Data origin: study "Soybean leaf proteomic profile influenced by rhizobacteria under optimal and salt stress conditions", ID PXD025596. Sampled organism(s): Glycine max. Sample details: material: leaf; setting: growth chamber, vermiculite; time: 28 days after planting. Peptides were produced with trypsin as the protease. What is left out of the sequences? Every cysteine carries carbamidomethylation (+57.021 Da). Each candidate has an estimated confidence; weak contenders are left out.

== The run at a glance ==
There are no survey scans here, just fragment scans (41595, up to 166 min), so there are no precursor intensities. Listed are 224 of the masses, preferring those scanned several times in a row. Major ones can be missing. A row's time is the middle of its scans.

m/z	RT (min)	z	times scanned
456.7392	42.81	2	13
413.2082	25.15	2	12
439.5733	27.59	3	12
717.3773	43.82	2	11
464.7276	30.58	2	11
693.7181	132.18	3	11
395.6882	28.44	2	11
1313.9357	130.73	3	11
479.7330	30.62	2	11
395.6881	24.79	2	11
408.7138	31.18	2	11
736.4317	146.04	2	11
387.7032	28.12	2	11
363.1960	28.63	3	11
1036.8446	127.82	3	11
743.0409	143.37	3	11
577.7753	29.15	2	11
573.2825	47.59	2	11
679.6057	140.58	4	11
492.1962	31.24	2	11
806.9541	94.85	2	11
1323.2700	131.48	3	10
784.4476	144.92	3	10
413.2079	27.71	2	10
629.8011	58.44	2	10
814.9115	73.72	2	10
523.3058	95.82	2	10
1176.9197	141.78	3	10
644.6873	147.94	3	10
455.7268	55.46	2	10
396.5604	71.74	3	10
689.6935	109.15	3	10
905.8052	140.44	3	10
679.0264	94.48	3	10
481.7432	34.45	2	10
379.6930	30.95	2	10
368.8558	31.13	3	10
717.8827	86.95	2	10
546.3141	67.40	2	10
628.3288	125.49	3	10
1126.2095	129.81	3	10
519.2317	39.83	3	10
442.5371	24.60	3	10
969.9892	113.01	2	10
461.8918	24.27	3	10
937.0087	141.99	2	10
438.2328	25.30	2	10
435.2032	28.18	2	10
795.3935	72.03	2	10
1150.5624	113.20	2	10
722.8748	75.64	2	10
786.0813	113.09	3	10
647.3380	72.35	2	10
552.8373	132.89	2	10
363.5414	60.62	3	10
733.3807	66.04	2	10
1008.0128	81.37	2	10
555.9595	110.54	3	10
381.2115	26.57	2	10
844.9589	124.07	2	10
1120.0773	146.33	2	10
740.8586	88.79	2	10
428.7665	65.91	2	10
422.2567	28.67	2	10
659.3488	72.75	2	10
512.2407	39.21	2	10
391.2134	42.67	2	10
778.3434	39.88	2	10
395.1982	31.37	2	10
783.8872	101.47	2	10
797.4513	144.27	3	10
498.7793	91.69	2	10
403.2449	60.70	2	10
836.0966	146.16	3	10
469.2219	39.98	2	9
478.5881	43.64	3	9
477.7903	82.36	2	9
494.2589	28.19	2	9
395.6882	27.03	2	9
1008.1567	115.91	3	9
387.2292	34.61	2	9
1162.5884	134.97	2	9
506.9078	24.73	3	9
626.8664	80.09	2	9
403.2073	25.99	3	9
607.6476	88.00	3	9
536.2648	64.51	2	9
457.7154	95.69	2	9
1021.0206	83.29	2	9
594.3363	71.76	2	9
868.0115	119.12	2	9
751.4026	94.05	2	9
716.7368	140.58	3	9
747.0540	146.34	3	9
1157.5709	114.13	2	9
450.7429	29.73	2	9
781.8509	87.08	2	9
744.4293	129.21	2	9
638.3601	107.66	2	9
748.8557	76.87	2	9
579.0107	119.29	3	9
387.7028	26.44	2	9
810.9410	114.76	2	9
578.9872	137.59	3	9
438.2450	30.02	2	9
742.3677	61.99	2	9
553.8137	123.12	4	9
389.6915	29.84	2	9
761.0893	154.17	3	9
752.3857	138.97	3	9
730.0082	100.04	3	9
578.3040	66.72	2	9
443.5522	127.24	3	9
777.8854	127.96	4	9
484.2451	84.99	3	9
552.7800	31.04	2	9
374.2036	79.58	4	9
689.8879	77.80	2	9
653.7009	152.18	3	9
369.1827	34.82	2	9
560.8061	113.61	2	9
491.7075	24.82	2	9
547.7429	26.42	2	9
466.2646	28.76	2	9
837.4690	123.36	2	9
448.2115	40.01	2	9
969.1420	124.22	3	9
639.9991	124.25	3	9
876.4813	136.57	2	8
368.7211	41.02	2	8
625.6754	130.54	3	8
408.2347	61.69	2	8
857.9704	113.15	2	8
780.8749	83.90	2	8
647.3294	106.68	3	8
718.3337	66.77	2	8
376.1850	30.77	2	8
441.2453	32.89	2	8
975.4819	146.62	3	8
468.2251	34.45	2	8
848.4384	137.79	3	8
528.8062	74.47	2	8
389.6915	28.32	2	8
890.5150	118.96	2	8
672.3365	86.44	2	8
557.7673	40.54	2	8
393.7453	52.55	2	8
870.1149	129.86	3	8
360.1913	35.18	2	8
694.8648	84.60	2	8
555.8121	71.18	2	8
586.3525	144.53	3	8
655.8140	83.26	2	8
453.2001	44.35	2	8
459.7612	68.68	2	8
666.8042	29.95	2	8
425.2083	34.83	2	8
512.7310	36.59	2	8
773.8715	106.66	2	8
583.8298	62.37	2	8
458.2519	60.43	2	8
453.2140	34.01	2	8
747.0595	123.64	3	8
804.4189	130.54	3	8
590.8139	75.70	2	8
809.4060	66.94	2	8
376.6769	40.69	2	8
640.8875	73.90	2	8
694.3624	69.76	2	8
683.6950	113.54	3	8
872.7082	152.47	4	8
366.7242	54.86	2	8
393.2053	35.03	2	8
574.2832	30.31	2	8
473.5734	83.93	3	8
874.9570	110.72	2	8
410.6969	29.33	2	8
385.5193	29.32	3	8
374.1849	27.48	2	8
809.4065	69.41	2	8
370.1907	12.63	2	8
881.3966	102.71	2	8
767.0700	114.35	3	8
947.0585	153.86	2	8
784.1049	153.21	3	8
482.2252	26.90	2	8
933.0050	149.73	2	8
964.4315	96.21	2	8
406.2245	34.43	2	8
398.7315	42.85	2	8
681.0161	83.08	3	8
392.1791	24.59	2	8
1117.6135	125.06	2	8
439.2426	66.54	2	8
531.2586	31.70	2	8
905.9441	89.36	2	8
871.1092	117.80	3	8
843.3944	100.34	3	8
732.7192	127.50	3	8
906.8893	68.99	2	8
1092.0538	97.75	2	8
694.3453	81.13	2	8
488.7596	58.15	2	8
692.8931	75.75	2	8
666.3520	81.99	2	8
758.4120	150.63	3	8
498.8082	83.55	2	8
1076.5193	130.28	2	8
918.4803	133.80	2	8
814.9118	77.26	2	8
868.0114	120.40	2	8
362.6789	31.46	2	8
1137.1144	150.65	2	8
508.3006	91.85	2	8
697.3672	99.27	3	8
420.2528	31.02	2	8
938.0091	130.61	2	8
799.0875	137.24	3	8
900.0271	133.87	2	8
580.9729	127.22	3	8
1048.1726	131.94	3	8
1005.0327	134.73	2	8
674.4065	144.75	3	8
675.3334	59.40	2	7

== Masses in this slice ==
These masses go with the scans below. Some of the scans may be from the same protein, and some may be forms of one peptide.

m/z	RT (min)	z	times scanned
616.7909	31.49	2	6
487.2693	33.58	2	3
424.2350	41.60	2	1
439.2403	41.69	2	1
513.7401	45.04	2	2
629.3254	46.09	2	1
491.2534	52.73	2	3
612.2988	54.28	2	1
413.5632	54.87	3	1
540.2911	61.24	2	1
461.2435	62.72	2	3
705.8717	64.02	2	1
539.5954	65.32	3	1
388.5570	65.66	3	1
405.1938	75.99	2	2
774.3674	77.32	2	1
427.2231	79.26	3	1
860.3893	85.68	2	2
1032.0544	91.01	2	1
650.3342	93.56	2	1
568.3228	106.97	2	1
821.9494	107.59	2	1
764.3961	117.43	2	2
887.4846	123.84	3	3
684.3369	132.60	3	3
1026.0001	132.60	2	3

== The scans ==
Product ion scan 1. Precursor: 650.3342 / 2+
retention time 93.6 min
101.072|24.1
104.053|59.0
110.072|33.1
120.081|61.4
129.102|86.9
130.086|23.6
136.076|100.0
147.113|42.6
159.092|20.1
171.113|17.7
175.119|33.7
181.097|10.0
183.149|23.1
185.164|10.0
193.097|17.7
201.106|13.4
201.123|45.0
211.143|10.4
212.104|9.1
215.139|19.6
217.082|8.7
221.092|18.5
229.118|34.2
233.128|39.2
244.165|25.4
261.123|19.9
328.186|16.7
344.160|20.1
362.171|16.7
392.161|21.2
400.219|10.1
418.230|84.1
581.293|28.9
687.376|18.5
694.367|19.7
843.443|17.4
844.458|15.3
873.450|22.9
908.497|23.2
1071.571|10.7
Labelled peaks: 147.113 [y1]; 418.230 [y4]; 581.293 [y5]; 1071.571 [y9]; 392.161 [b3]; 129.102 [y1-H2O]; 130.086 [y1-NH3]; 400.219 [y4-H2O]; 201.106 [a2]; 344.160 [internal-PYT-H2O]; 362.171 [internal-PYT]; 104.053 [immonium M]; 136.076 [immonium Y]
Peptide call: MPYTLLYPSSK
ID confidence: 99%
Lower-ranked matches: -

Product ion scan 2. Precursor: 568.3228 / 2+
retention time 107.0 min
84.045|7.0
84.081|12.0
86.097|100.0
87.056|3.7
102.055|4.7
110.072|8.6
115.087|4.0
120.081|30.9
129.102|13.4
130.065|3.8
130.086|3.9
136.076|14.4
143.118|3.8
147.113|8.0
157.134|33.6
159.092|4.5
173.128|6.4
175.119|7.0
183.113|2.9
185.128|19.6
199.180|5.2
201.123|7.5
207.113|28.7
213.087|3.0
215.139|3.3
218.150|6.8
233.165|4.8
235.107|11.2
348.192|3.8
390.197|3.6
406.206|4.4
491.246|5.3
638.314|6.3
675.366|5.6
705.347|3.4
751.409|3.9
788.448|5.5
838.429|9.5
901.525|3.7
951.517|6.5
Labelled peaks: 147.113 [y1]; 218.150 [y2]; 390.197 [y4]; 491.246 [y5]; 638.314 [y6]; 838.429 [y8]; 951.517 [y9]; 185.128 [b2]; 129.102 [y1-H2O]; 130.086 [y1-NH3]; 201.123 [y2-NH3]; 157.134 [a2]; 348.192 [internal-SLF]; 84.081 [immonium K-NH3]; 86.097 [immonium L/I]; 120.081 [immonium F]
Peptide call: AILSLFTGDAK
ID confidence: 99%
Lower-ranked matches: -

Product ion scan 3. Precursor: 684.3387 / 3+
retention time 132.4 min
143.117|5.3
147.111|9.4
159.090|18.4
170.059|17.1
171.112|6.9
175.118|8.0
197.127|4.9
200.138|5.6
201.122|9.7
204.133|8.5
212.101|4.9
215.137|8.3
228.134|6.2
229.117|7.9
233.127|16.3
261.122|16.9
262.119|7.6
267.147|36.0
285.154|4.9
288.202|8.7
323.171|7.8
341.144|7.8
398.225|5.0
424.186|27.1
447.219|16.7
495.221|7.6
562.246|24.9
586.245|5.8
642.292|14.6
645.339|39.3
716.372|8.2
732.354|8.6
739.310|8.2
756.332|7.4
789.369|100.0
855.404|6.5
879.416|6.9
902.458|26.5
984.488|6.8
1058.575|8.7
Labelled peaks: 147.111 [y1]; 204.133 [y2]; 447.219 [y4]; 562.246 [y5]; 732.354 [y7]; 902.458 [y9]; 789.369 [b6]; 984.488 [y10-NH3]; 267.147 [a2]; 143.117 [internal-LG-CO]; 171.112 [internal-LG]; 201.122 [internal-LD-CO]; 228.134 [internal-LGG]; 229.117 [internal-LD]; 233.127 [internal-PY-CO]; 261.122 [internal-PY]; 262.119 [internal-FN]; 424.186 [internal-PYY]; 495.221 [internal-PYYA]; 642.292 [internal-PYYAF]; 756.332 [internal-PYYAFN]
Peptide call: FFPYYAFNVLGGLDNEGK
ID confidence: 90%
Lower-ranked matches: -

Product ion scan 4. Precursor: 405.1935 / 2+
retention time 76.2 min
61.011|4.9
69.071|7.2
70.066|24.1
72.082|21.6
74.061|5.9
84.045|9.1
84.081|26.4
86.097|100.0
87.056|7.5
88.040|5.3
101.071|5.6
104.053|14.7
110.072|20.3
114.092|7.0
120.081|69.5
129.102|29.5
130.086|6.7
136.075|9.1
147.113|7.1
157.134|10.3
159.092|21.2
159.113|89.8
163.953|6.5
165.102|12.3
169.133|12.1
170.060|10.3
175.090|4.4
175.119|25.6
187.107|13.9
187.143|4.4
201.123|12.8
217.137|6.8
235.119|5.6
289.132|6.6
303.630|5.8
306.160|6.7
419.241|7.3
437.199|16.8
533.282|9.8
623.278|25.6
Labelled peaks: nothing assigned
Peptide call: no reliable match

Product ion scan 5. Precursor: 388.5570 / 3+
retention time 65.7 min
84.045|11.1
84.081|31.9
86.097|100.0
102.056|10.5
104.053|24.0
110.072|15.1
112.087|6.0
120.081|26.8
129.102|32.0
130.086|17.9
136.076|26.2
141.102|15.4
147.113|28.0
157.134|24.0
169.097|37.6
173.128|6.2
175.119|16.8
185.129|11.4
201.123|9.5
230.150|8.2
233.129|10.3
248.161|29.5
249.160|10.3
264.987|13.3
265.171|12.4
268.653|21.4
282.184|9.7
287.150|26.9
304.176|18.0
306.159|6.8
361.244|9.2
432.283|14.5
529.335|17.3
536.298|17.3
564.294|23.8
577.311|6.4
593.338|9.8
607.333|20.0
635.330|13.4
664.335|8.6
Labelled peaks: 147.113 [y1]; 248.161 [y2]; 361.244 [y3]; 432.283 [y4]; 529.335 [y5]; 265.171 [y5++]; 304.176 [b2]; 564.294 [b4]; 635.330 [b5]; 129.102 [y1-H2O]; 130.086 [y1-NH3]; 230.150 [y2-H2O]; 287.150 [b2-NH3]; 536.298 [a4]; 607.333 [a5]; 141.102 [internal-AP-CO]; 157.134 [internal-AI-CO]; 169.097 [internal-AP]; 185.129 [internal-AI]; 84.081 [immonium K-NH3]; 86.097 [immonium L/I]; 112.087 [immonium R-NH3]; 120.081 [immonium F]; 136.076 [immonium Y]
Peptide call: FRPYAPAITK
ID confidence: 99%
Lower-ranked matches: -

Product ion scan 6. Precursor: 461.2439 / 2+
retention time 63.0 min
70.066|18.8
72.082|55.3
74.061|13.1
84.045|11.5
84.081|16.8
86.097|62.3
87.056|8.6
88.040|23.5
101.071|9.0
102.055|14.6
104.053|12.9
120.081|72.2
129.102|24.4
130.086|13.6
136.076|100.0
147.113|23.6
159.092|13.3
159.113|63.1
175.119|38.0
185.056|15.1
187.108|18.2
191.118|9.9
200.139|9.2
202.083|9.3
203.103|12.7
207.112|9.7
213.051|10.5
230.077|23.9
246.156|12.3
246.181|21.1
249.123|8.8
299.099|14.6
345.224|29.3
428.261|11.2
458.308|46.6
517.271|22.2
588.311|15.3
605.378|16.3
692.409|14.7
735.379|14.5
Labelled peaks: 175.119 [y1]; 246.156 [y2]; 345.224 [y3]; 458.308 [y4]; 605.378 [y5]; 692.409 [y6]; 230.077 [b2]; 213.051 [b2-NH3]; 299.099 [b3-H2O]; 88.040 [a1]; 202.083 [a2]; 72.082 [immonium V]; 86.097 [immonium L/I]; 87.056 [immonium N]; 120.081 [immonium F]
Peptide call: DNSFIVAR
ID confidence: 99%
Lower-ranked matches: -

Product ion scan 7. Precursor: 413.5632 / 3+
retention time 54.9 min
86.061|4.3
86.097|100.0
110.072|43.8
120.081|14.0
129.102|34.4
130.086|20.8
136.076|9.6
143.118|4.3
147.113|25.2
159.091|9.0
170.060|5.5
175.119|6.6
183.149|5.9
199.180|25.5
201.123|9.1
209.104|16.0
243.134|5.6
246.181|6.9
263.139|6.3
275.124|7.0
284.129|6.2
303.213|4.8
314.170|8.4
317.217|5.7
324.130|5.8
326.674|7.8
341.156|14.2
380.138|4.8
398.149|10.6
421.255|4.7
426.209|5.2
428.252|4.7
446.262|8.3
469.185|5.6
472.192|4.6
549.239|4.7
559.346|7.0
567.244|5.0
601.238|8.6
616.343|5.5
Labelled peaks: 147.113 [y1]; 246.181 [y2]; 317.217 [y3]; 446.262 [y4]; 559.346 [y5]; 209.104 [b2]; 324.130 [b3]; 567.244 [b5]; 284.129 [b5++]; 129.102 [y1-H2O]; 130.086 [y1-NH3]; 428.252 [y4-H2O]; 549.239 [b5-H2O]; 275.124 [b5-H2O++]; 243.134 [internal-IE]; 314.170 [internal-IEA]; 86.097 [immonium L/I]; 110.072 [immonium H]
Peptide call: HADKDIIEAVK
ID confidence: 99%
Lower-ranked matches: -

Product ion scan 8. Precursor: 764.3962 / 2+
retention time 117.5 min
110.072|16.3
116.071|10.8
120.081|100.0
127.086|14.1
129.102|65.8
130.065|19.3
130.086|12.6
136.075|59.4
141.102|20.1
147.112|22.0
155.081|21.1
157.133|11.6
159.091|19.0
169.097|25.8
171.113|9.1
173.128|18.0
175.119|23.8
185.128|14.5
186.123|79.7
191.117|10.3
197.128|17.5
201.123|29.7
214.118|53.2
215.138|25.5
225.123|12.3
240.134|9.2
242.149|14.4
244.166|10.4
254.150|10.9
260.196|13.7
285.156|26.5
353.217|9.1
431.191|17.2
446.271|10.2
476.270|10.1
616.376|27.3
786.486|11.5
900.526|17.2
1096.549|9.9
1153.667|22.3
Labelled peaks: 147.112 [y1]; 260.196 [y2]; 476.270 [y4]; 214.118 [b2]; 285.156 [b3]; 129.102 [y1-H2O]; 130.086 [y1-NH3]; 186.123 [a2]; 171.113 [internal-VA]; 197.128 [internal-LT-H2O]; 215.138 [internal-LT]; 120.081 [immonium F]; 136.075 [immonium Y]; 159.091 [immonium W]
Peptide call: NVAFGYLTWTDLK
ID confidence: 99%
Lower-ranked matches: -

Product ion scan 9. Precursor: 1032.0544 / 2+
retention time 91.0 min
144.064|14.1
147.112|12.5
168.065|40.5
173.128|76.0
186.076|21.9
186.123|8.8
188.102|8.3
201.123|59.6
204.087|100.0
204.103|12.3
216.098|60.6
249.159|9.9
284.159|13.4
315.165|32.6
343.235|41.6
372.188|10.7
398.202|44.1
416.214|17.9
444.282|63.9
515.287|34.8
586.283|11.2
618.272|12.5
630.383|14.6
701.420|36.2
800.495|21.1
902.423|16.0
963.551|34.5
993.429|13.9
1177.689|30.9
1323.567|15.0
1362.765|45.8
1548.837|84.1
Labelled peaks: 147.112 [y1]; 343.235 [y3]; 444.282 [y4]; 630.383 [y6]; 701.420 [y7]; 800.495 [y8]; 963.551 [y9]; 1177.689 [y11]; 1362.765 [y13]; 1548.837 [y15]; 201.123 [b2]; 416.214 [b4]; 515.287 [b5]; 284.159 [b3-H2O]; 398.202 [b4-H2O]; 173.128 [a2]; 188.102 [internal-TN-CO]; 216.098 [internal-TN]; 315.165 [internal-VTN]; 372.188 [internal-TNVG]
Peptide call: TVTNVGEGQTIYVASVTPVK
ID confidence: 99%
Lower-ranked matches: -

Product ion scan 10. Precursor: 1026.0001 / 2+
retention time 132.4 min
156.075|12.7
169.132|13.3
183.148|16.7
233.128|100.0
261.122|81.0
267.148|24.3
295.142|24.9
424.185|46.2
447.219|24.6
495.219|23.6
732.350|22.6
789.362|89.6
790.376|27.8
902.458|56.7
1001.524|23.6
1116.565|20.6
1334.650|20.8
Same neutral mass as scan 3, at another charge and at about the same time. Shared peaks include scan 3's b6, y4, y7 and y9.
Labelled peaks: 447.219 [y4]; 732.350 [y7]; 902.458 [y9]; 1001.524 [y10]; 295.142 [b2]; 789.362 [b6]; 267.148 [a2]; 233.128 [internal-PY-CO]; 261.122 [internal-PY]; 424.185 [internal-PYY]; 495.219 [internal-PYYA]
Peptide call: FFPYYAFNVLGGLDNEGK
ID confidence: 90%
Lower-ranked matches: -

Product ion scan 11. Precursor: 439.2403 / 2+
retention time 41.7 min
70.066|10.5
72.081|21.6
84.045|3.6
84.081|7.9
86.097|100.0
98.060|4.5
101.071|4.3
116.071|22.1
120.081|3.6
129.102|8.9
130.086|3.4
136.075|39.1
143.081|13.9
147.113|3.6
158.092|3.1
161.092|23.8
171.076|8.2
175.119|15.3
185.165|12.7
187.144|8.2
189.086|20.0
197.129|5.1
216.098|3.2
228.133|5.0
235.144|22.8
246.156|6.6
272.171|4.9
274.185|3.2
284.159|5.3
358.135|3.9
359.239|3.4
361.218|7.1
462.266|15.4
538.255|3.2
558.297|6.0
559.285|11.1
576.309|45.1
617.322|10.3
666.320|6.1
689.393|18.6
Labelled peaks: 175.119 [y1]; 274.185 [y2]; 361.218 [y3]; 462.266 [y4]; 576.309 [y5]; 689.393 [y6]; 189.086 [b2]; 158.092 [y1-NH3]; 558.297 [y5-H2O]; 559.285 [y5-NH3]; 171.076 [b2-H2O]; 284.159 [b3-H2O]; 161.092 [a2]; 216.098 [internal-NT]; 228.133 [internal-IN]; 72.081 [immonium V]; 86.097 [immonium L/I]
Peptide call: STINTSVR
ID confidence: 99%
Lower-ranked matches: -

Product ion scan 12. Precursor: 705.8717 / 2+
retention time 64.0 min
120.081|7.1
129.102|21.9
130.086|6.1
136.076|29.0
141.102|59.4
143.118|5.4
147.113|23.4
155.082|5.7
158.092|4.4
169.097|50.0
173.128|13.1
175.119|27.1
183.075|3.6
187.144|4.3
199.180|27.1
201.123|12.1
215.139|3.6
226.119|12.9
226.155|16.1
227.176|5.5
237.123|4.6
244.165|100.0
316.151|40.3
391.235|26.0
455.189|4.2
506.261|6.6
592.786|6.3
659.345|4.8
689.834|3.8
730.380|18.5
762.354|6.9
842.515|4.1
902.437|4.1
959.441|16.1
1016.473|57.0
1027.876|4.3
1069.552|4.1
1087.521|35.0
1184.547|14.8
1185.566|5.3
Labelled peaks: 175.119 [y1]; 659.345 [y5]; 730.380 [y6]; 902.437 [y8]; 959.441 [y9]; 1016.473 [y10]; 1087.521 [y11]; 1184.547 [y12]; 592.786 [y12++]; 227.176 [b2]; 158.092 [y1-NH3]; 199.180 [a2]; 226.119 [internal-PAG]; 455.189 [internal-PAGGGD]
Peptide call: LLPAGGGDAENLQR
ID confidence: 99%
Lower-ranked matches: -

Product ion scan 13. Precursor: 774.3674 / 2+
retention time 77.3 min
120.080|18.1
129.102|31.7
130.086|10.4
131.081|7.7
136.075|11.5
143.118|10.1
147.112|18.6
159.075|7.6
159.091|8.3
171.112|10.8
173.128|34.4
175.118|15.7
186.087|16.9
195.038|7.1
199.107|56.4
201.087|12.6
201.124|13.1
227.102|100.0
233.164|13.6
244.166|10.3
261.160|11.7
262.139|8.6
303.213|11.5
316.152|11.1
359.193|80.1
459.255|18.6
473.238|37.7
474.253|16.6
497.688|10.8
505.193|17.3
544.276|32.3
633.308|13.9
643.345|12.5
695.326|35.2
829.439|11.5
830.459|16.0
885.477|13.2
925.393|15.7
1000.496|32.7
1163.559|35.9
Labelled peaks: 147.112 [y1]; 262.139 [y2]; 359.193 [y3]; 473.238 [y4]; 544.276 [y5]; 643.345 [y6]; 885.477 [y8]; 1000.496 [y9]; 1163.559 [y10]; 695.326 [y12++]; 159.075 [b2]; 129.102 [y1-H2O]; 130.086 [y1-NH3]; 131.081 [a2]; 143.118 [internal-VA-CO]; 171.112 [internal-VA]; 186.087 [internal-AN]; 199.107 [internal-TP]; 227.102 [internal-PE]; 505.193 [internal-PEYD]; 136.075 [immonium Y]
Peptide call: GTPEYDELVANPDK
ID confidence: 99%
Lower-ranked matches: -

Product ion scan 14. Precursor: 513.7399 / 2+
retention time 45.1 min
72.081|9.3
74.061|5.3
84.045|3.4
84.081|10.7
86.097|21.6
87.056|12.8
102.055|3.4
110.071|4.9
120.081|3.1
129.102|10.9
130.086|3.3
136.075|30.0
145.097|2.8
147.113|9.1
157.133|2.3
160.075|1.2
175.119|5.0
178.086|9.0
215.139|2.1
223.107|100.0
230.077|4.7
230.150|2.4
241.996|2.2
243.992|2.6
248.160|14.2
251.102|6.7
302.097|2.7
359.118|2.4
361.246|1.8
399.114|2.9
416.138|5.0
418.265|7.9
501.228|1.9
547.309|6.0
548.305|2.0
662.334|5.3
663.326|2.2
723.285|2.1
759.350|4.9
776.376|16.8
Labelled peaks: 147.113 [y1]; 248.160 [y2]; 361.246 [y3]; 418.265 [y4]; 547.309 [y5]; 662.334 [y6]; 776.376 [y7]; 251.102 [b2]; 129.102 [y1-H2O]; 130.086 [y1-NH3]; 230.150 [y2-H2O]; 759.350 [y7-NH3]; 223.107 [a2]; 215.139 [internal-LT]; 230.077 [internal-ND]; 302.097 [internal-DEG]; 359.118 [internal-NDE]; 416.138 [internal-NDEG]; 74.061 [immonium T]; 84.045 [immonium E-H2O]; 84.081 [immonium K-NH3]; 86.097 [immonium L/I]; 87.056 [immonium N]; 102.055 [immonium E]; 136.075 [immonium Y]
Peptide call: SYNDEGLTK
ID confidence: 99%
Lower-ranked matches: -

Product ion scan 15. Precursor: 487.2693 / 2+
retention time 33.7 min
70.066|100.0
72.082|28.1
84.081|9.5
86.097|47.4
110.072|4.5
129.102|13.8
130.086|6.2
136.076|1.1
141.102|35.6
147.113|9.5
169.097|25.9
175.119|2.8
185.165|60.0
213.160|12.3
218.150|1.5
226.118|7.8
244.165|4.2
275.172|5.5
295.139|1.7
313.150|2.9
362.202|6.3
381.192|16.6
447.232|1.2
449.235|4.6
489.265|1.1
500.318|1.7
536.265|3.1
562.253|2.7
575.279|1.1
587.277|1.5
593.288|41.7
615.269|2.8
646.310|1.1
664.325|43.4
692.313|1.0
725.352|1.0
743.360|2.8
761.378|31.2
Labelled peaks: 147.113 [y1]; 218.150 [y2]; 275.172 [y3]; 362.202 [y4]; 449.235 [y5]; 536.265 [y6]; 593.288 [y7]; 664.325 [y8]; 761.378 [y9]; 381.192 [y9++]; 213.160 [b2]; 129.102 [y1-H2O]; 130.086 [y1-NH3]; 575.279 [y7-H2O]; 646.310 [y8-H2O]; 743.360 [y9-H2O]; 185.165 [a2]; 141.102 [internal-PA-CO]; 169.097 [internal-PA]; 226.118 [internal-PAG]; 313.150 [internal-PAGS]; 70.066 [immonium P]; 72.082 [immonium V]; 84.081 [immonium K-NH3]; 86.097 [immonium L/I]
Peptide call: VIPAGSSSGAK
ID confidence: 99%
Lower-ranked matches: -

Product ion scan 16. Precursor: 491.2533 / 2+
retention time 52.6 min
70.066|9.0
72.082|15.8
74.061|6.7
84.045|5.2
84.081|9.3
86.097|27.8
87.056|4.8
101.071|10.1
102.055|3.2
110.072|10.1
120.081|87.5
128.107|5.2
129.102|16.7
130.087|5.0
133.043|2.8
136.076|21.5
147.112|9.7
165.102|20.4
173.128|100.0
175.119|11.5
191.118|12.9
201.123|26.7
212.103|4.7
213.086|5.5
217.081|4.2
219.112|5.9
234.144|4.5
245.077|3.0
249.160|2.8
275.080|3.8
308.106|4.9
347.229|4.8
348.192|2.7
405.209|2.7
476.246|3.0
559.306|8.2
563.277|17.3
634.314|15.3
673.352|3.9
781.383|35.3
Labelled peaks: 175.119 [y1]; 405.209 [y3]; 476.246 [y4]; 563.277 [y5]; 634.314 [y6]; 781.383 [y7]; 201.123 [b2]; 348.192 [b3]; 74.061 [a1]; 173.128 [a2]; 191.118 [internal-FA-CO]; 219.112 [internal-FA]; 72.082 [immonium V]; 84.045 [immonium E-H2O]; 102.055 [immonium E]; 120.081 [immonium F]
Peptide call: TVFASATER
ID confidence: 99%
Lower-ranked matches: -

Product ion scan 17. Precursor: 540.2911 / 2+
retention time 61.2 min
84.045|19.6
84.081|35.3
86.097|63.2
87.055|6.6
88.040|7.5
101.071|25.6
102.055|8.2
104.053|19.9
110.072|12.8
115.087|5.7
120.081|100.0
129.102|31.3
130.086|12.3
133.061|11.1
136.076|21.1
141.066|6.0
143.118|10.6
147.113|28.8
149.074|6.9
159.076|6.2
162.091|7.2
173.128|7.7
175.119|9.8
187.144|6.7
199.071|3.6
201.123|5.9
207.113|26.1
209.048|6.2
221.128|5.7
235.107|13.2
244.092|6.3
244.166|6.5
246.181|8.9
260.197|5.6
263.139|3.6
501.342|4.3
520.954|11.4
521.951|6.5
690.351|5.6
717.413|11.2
Labelled peaks: 147.113 [y1]; 246.181 [y2]; 501.342 [y5]; 717.413 [y7]; 235.107 [b2]; 129.102 [y1-H2O]; 130.086 [y1-NH3]; 207.113 [a2]; 84.045 [immonium E-H2O]; 84.081 [immonium K-NH3]; 86.097 [immonium L/I]; 101.071 [immonium Q]; 102.055 [immonium E]; 120.081 [immonium F]
Peptide call: FSQSEAALVK
ID confidence: 99%
Lower-ranked matches: -

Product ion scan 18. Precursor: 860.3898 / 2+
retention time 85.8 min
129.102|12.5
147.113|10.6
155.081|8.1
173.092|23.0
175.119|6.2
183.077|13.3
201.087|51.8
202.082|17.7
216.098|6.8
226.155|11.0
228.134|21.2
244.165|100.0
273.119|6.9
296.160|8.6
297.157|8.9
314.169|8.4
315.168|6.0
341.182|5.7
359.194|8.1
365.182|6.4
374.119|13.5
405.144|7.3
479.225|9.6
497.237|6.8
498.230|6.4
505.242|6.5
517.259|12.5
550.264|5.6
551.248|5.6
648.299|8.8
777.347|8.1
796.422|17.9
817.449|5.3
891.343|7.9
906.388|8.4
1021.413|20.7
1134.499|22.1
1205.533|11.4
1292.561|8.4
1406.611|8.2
Labelled peaks: 147.113 [y1]; 244.165 [y2]; 359.194 [y3]; 517.259 [y5]; 648.299 [y6]; 777.347 [y7]; 906.388 [y8]; 1021.413 [y9]; 1134.499 [y10]; 1205.533 [y11]; 1292.561 [y12]; 1406.611 [y13]; 201.087 [b2]; 314.169 [b3]; 129.102 [y1-H2O]; 226.155 [y2-H2O]; 341.182 [y3-H2O]; 183.077 [b2-H2O]; 296.160 [b3-H2O]; 497.237 [b5-H2O]; 173.092 [a2]; 202.082 [internal-NS]; 228.134 [internal-LN]; 273.119 [internal-NSA]; 297.157 [internal-LNS-H2O]; 315.168 [internal-LNS]; 374.119 [internal-DEE]; 405.144 [internal-MSAD]
Peptide call: EALNSALDEEMSADPK
ID confidence: 99%
Lower-ranked matches: -

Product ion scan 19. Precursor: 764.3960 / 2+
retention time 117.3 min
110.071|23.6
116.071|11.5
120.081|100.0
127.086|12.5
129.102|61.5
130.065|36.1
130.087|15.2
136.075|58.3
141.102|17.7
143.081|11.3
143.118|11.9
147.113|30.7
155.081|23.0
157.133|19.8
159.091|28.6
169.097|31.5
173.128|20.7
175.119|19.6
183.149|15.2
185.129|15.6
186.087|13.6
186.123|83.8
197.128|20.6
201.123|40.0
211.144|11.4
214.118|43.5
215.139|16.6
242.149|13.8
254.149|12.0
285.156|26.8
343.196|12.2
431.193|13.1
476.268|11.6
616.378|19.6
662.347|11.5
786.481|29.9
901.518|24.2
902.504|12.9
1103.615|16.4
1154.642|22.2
The same precursor as scan 8 and at about the same time. Shared peaks include that scan's b2, b3, y1 and y4.
Labelled peaks: 147.113 [y1]; 476.268 [y4]; 662.347 [y5]; 214.118 [b2]; 285.156 [b3]; 129.102 [y1-H2O]; 130.087 [y1-NH3]; 186.123 [a2]; 197.128 [internal-LT-H2O]; 215.139 [internal-LT]; 120.081 [immonium F]; 136.075 [immonium Y]; 159.091 [immonium W]
Peptide call: NVAFGYLTWTDLK
ID confidence: 90%
Lower-ranked matches: -

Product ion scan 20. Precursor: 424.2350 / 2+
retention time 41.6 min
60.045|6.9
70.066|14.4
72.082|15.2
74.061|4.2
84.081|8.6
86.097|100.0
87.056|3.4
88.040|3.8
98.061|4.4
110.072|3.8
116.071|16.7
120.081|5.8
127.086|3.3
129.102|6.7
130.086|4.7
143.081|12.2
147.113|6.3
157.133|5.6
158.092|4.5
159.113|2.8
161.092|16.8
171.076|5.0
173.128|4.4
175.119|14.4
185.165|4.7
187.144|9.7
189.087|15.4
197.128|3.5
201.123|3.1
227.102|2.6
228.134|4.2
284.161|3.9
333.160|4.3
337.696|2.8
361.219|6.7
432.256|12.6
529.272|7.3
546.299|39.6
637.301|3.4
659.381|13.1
Labelled peaks: 175.119 [y1]; 361.219 [y3]; 432.256 [y4]; 546.299 [y5]; 659.381 [y6]; 189.087 [b2]; 158.092 [y1-NH3]; 529.272 [y5-NH3]; 171.076 [b2-H2O]; 284.161 [b3-H2O]; 60.045 [a1]; 161.092 [a2]; 228.134 [internal-IN]; 72.082 [immonium V]; 74.061 [immonium T]; 86.097 [immonium L/I]; 87.056 [immonium N]
Peptide call: STINASVR
ID confidence: 99%
Lower-ranked matches: -

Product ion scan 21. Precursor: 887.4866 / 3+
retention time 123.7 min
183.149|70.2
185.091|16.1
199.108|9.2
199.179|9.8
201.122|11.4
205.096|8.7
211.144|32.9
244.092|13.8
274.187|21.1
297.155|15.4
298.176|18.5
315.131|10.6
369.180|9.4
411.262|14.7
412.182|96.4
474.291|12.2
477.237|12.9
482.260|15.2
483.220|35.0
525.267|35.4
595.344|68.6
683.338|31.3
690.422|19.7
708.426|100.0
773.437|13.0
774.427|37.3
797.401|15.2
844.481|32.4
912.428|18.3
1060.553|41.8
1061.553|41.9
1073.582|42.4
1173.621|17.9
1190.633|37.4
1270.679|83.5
Labelled peaks: 474.291 [y4]; 773.437 [y7]; 844.481 [y8]; 1060.553 [y10]; 1173.621 [y11]; 1270.679 [y12]; 185.091 [b2]; 369.180 [b4]; 482.260 [b5]; 595.344 [b6]; 708.426 [b7]; 1190.633 [b12]; 690.422 [b7-H2O]; 183.149 [internal-PL-CO]; 199.108 [internal-TP]; 201.122 [internal-VT]; 211.144 [internal-PL]; 244.092 [internal-QD]; 297.155 [internal-PAQ]; 298.176 [internal-SPL]; 315.131 [internal-AQD]; 411.262 [internal-SPLL]; 412.182 [internal-PAQD]; 483.220 [internal-PAQDA]; 1061.553 [y10 13C]
Peptide call: SPSPLLLPAQDAVTPLSEAEAVDLVK
ID confidence: 90%
Lower-ranked matches: -

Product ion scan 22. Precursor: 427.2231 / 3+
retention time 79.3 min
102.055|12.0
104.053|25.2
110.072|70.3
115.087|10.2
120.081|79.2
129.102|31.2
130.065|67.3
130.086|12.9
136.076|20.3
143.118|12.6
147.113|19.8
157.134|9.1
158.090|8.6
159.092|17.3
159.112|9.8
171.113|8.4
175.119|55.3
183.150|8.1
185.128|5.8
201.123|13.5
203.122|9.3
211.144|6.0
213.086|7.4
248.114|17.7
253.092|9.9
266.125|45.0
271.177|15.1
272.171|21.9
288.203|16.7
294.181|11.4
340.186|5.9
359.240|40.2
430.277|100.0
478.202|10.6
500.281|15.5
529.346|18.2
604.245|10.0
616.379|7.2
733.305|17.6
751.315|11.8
Labelled peaks: 175.119 [y1]; 288.203 [y2]; 359.240 [y3]; 430.277 [y4]; 529.346 [y5]; 616.379 [y6]; 266.125 [b3]; 478.202 [b5]; 751.315 [b7]; 158.090 [y1-NH3]; 271.177 [y2-NH3]; 248.114 [b3-H2O]; 733.305 [b7-H2O]; 143.118 [internal-VA-CO]; 157.134 [internal-AI-CO]; 171.113 [internal-VA]; 185.128 [internal-AI]; 213.086 [internal-PD]; 110.072 [immonium H]; 159.092 [immonium W]
Peptide call: GAHPDWSVAAIR
ID confidence: 99%
Lower-ranked matches: -

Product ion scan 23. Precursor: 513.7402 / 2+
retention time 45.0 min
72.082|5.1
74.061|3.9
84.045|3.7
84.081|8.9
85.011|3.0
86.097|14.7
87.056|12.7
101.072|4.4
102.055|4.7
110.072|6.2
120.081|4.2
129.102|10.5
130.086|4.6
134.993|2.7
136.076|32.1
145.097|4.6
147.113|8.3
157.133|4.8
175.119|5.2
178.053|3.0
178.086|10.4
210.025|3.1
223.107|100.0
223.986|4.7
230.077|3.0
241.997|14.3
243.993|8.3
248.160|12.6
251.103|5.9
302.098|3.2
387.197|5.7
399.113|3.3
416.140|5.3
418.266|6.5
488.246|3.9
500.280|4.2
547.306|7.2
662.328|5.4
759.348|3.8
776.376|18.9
Same precursor as scan 14 and at about the same time. Shared peaks include that scan's b2, y1, y2, y4, y5, y6 and y7.
Labelled peaks: 147.113 [y1]; 248.160 [y2]; 418.266 [y4]; 547.306 [y5]; 662.328 [y6]; 776.376 [y7]; 251.103 [b2]; 129.102 [y1-H2O]; 130.086 [y1-NH3]; 759.348 [y7-NH3]; 223.107 [a2]; 230.077 [internal-ND]; 302.098 [internal-DEG]; 416.140 [internal-NDEG]; 74.061 [immonium T]; 84.045 [immonium E-H2O]; 84.081 [immonium K-NH3]; 86.097 [immonium L/I]; 87.056 [immonium N]; 102.055 [immonium E]; 136.076 [immonium Y]
Peptide call: SYNDEGLTK
ID confidence: 99%
Lower-ranked matches: -

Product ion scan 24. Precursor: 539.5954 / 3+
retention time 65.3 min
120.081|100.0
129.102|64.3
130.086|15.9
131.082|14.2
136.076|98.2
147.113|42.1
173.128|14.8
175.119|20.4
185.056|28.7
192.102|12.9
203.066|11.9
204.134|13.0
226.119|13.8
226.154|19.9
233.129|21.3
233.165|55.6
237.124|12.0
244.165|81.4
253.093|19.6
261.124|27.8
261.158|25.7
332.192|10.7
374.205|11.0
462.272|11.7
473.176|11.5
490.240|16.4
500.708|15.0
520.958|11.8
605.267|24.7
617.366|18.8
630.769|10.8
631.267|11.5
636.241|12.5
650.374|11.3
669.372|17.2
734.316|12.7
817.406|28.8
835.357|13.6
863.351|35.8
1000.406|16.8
Labelled peaks: 147.113 [y1]; 244.165 [y2]; 617.366 [y5]; 490.240 [b4]; 605.267 [b5]; 734.316 [b6]; 863.351 [b7]; 1000.406 [b8]; 500.708 [b8++]; 630.769 [b10++]; 129.102 [y1-H2O]; 130.086 [y1-NH3]; 226.154 [y2-H2O]; 835.357 [a7]; 233.129 [internal-PY-CO]; 261.124 [internal-PY]; 374.205 [internal-PYL]; 120.081 [immonium F]; 136.076 [immonium Y]; 631.267 [b10++ 13C]
Peptide call: RAFDDEEHPYLPK
ID confidence: 99%
Lower-ranked matches: -

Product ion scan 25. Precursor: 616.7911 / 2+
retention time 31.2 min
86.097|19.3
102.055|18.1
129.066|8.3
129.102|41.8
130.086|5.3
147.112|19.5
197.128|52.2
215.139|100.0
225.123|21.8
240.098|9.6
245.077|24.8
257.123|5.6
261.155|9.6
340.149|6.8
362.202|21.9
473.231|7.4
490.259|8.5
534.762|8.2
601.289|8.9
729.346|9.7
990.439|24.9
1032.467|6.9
Labelled peaks: 147.112 [y1]; 362.202 [y4]; 490.259 [y5]; 129.102 [y1-H2O]; 130.086 [y1-NH3]; 473.231 [y5-NH3]; 102.055 [immonium E]
Peptide call: KDEDGTPQSAGK
ID confidence: 90%
Lower-ranked matches: EIDEQQQTNK - 5%

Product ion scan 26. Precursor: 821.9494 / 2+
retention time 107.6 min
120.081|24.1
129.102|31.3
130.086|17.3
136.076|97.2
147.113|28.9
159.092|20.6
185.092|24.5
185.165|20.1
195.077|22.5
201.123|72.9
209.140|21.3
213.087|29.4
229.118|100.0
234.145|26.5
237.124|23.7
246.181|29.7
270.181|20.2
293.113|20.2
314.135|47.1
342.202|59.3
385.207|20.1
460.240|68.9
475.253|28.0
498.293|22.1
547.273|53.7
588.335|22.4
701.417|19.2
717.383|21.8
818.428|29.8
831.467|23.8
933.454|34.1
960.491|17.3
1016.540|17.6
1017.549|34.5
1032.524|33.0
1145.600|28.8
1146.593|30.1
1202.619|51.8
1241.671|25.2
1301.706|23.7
Labelled peaks: 147.113 [y1]; 234.145 [y2]; 460.240 [y4]; 547.273 [y5]; 717.383 [y7]; 818.428 [y8]; 933.454 [y9]; 1032.524 [y10]; 1145.600 [y11]; 1202.619 [y12]; 1301.706 [y13]; 229.118 [b2]; 342.202 [b3]; 498.293 [b5]; 129.102 [y1-H2O]; 130.086 [y1-NH3]; 201.123 [a2]; 185.092 [internal-SP]; 270.181 [internal-IVG]; 314.135 [internal-SPE]; 385.207 [internal-GLVD]
Peptide call: DIIVGLVDTGISPESK
ID confidence: 99%
Lower-ranked matches: -

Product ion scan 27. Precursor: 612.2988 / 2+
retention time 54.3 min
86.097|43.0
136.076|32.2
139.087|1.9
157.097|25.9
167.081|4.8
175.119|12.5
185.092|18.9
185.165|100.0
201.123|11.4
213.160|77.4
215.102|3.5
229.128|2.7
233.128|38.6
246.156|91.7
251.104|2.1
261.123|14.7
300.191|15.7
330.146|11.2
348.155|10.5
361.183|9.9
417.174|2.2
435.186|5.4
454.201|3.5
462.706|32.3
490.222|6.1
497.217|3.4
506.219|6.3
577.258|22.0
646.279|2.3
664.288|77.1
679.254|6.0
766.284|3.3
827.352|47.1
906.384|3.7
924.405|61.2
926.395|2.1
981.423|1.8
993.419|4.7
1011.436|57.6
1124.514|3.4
Labelled peaks: 175.119 [y1]; 246.156 [y2]; 361.183 [y3]; 490.222 [y4]; 577.258 [y5]; 664.288 [y6]; 827.352 [y7]; 924.405 [y8]; 462.706 [y8++]; 1011.436 [y9]; 506.219 [y9++]; 1124.514 [y10]; 213.160 [b2]; 300.191 [b3]; 229.128 [y2-NH3]; 646.279 [y6-H2O]; 993.419 [y9-H2O]; 497.217 [y9-H2O++]; 185.165 [a2]; 157.097 [internal-SP-CO]; 167.081 [internal-SP-H2O]; 185.092 [internal-SP]; 201.123 [internal-LS]; 233.128 [internal-PY-CO]; 251.104 [internal-YS]; 261.123 [internal-PY]; 330.146 [internal-SPY-H2O]; 348.155 [internal-SPY]; 435.186 [internal-SPYS]; 679.254 [internal-PYSSED]; 86.097 [immonium L/I]; 136.076 [immonium Y]
Peptide call: VLSPYSSEDAR
ID confidence: 99%
Lower-ranked matches: -

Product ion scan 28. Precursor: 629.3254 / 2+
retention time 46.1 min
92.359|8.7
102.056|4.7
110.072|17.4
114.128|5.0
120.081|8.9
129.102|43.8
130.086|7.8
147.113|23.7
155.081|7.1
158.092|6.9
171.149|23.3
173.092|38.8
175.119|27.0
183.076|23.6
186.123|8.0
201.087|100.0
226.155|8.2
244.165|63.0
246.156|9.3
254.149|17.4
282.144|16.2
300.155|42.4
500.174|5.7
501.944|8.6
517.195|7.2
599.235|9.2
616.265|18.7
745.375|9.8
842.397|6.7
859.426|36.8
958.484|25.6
Labelled peaks: 147.113 [y1]; 244.165 [y2]; 745.375 [y7]; 859.426 [y8]; 958.484 [y9]; 201.087 [b2]; 300.155 [b3]; 129.102 [y1-H2O]; 130.086 [y1-NH3]; 226.155 [y2-H2O]; 842.397 [y8-NH3]; 183.076 [b2-H2O]; 282.144 [b3-H2O]; 102.056 [a1]; 173.092 [a2]
Peptide call: EAVVNSSNNVPK
ID confidence: 99%
Lower-ranked matches: -

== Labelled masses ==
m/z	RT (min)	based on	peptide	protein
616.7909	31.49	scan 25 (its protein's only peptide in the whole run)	KDEDGTPQSAGK	Uncharacterized protein (I1M8E0) (rests on one peptide)
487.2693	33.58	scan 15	VIPAGSSSGAK	RPS11
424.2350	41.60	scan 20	STINASVR	a variant or close relative of Pyruvate dehydrogenase E1 component subunit beta (I1JJD2)
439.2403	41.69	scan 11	STINTSVR	Pyruvate dehydrogenase E1 component subunit beta (I1JJD2)
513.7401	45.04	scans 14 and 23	SYNDEGLTK	Subtilisin-like protease (I1MKD2)
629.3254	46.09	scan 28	EAVVNSSNNVPK	isoleucine--tRNA ligase (I1LIK8)
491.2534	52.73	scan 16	TVFASATER	Proteasome subunit beta (K7MS03)
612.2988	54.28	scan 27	VLSPYSSEDAR	Pyruvate dehydrogenase E1 component subunit beta (I1JJD2)
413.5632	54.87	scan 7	HADKDIIEAVK	isoleucine--tRNA ligase (I1LIK8)
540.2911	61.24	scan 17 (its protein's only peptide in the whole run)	FSQSEAALVK	Beta-glucosidase (A0A0R4J610) (rests on one peptide)
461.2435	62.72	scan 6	DNSFIVAR	Asparagine synthetase [glutamine-hydrolyzing] (I1JHE4)
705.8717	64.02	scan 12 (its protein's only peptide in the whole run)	LLPAGGGDAENLQR	NANMT1 (rests on one peptide)
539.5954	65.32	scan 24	RAFDDEEHPYLPK	Asparagine synthetase [glutamine-hydrolyzing] (I1JHE4)
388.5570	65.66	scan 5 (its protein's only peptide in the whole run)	FRPYAPAITK	Rubredoxin-like domain-containing protein (C6SYH1) (rests on one peptide)
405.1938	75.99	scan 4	no label	-
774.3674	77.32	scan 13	GTPEYDELVANPDK	Lipoxygenase (I1LBB9)
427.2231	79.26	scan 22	GAHPDWSVAAIR	Subtilisin-like protease (I1MKD2)
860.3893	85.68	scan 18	EALNSALDEEMSADPK	Pyruvate dehydrogenase E1 component subunit beta (I1JJD2)
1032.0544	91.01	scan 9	TVTNVGEGQTIYVASVTPVK	Subtilisin-like protease (I1MKD2)
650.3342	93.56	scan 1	MPYTLLYPSSK	Lipoxygenase (I1LBB9)
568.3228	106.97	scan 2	AILSLFTGDAK	isoleucine--tRNA ligase (I1LIK8)
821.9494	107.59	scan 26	DIIVGLVDTGISPESK	Subtilisin-like protease (I1MKD2)
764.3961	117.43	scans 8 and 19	NVAFGYLTWTDLK	Subtilisin-like protease (I1MKD2)
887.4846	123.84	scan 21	SPSPLLLPAQDAVTPLSEAEAVDLVK	Proteasome subunit beta (K7MS03)
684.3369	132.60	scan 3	FFPYYAFNVLGGLDNEGK	Proteasome subunit beta (K7MS03)
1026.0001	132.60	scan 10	FFPYYAFNVLGGLDNEGK	Proteasome subunit beta (K7MS03)

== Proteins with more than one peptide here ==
- Scans 1 and 13: 2 peptides of Lipoxygenase (LOC100802887, I1LBB9). These scans cover residues 746-759 and 841-851 of its 865 residues.
- Scans 2, 7 and 28: 3 peptides of isoleucine--tRNA ligase (LOC100809292, I1LIK8). These scans cover residues 277-288, 406-416 and 1111-1121 of its 1182 residues.
- Scans 3, 10, 16 and 21: 3 peptides of Proteasome subunit beta (LOC100306148, K7MS03). These scans cover residues 107-124 and 161-195 of its 223 residues.
- Scans 6 and 24: 2 peptides of Asparagine synthetase [glutamine-hydrolyzing] (LOC100797022, I1JHE4). These scans cover residues 130-137 and 431-443 of its 582 residues.
- Scans 8, 9, 14, 19, 22, 23 and 26: 5 peptides of Subtilisin-like protease (LOC100781249, I1MKD2). These scans cover residues 138-162, 545-556, 667-686 and 722-734 of its 750 residues.
- Scans 11, 18, 20 and 27: 4 peptides of Pyruvate dehydrogenase E1 component subunit beta (LOC100805001, I1JJD2) or of its close relatives.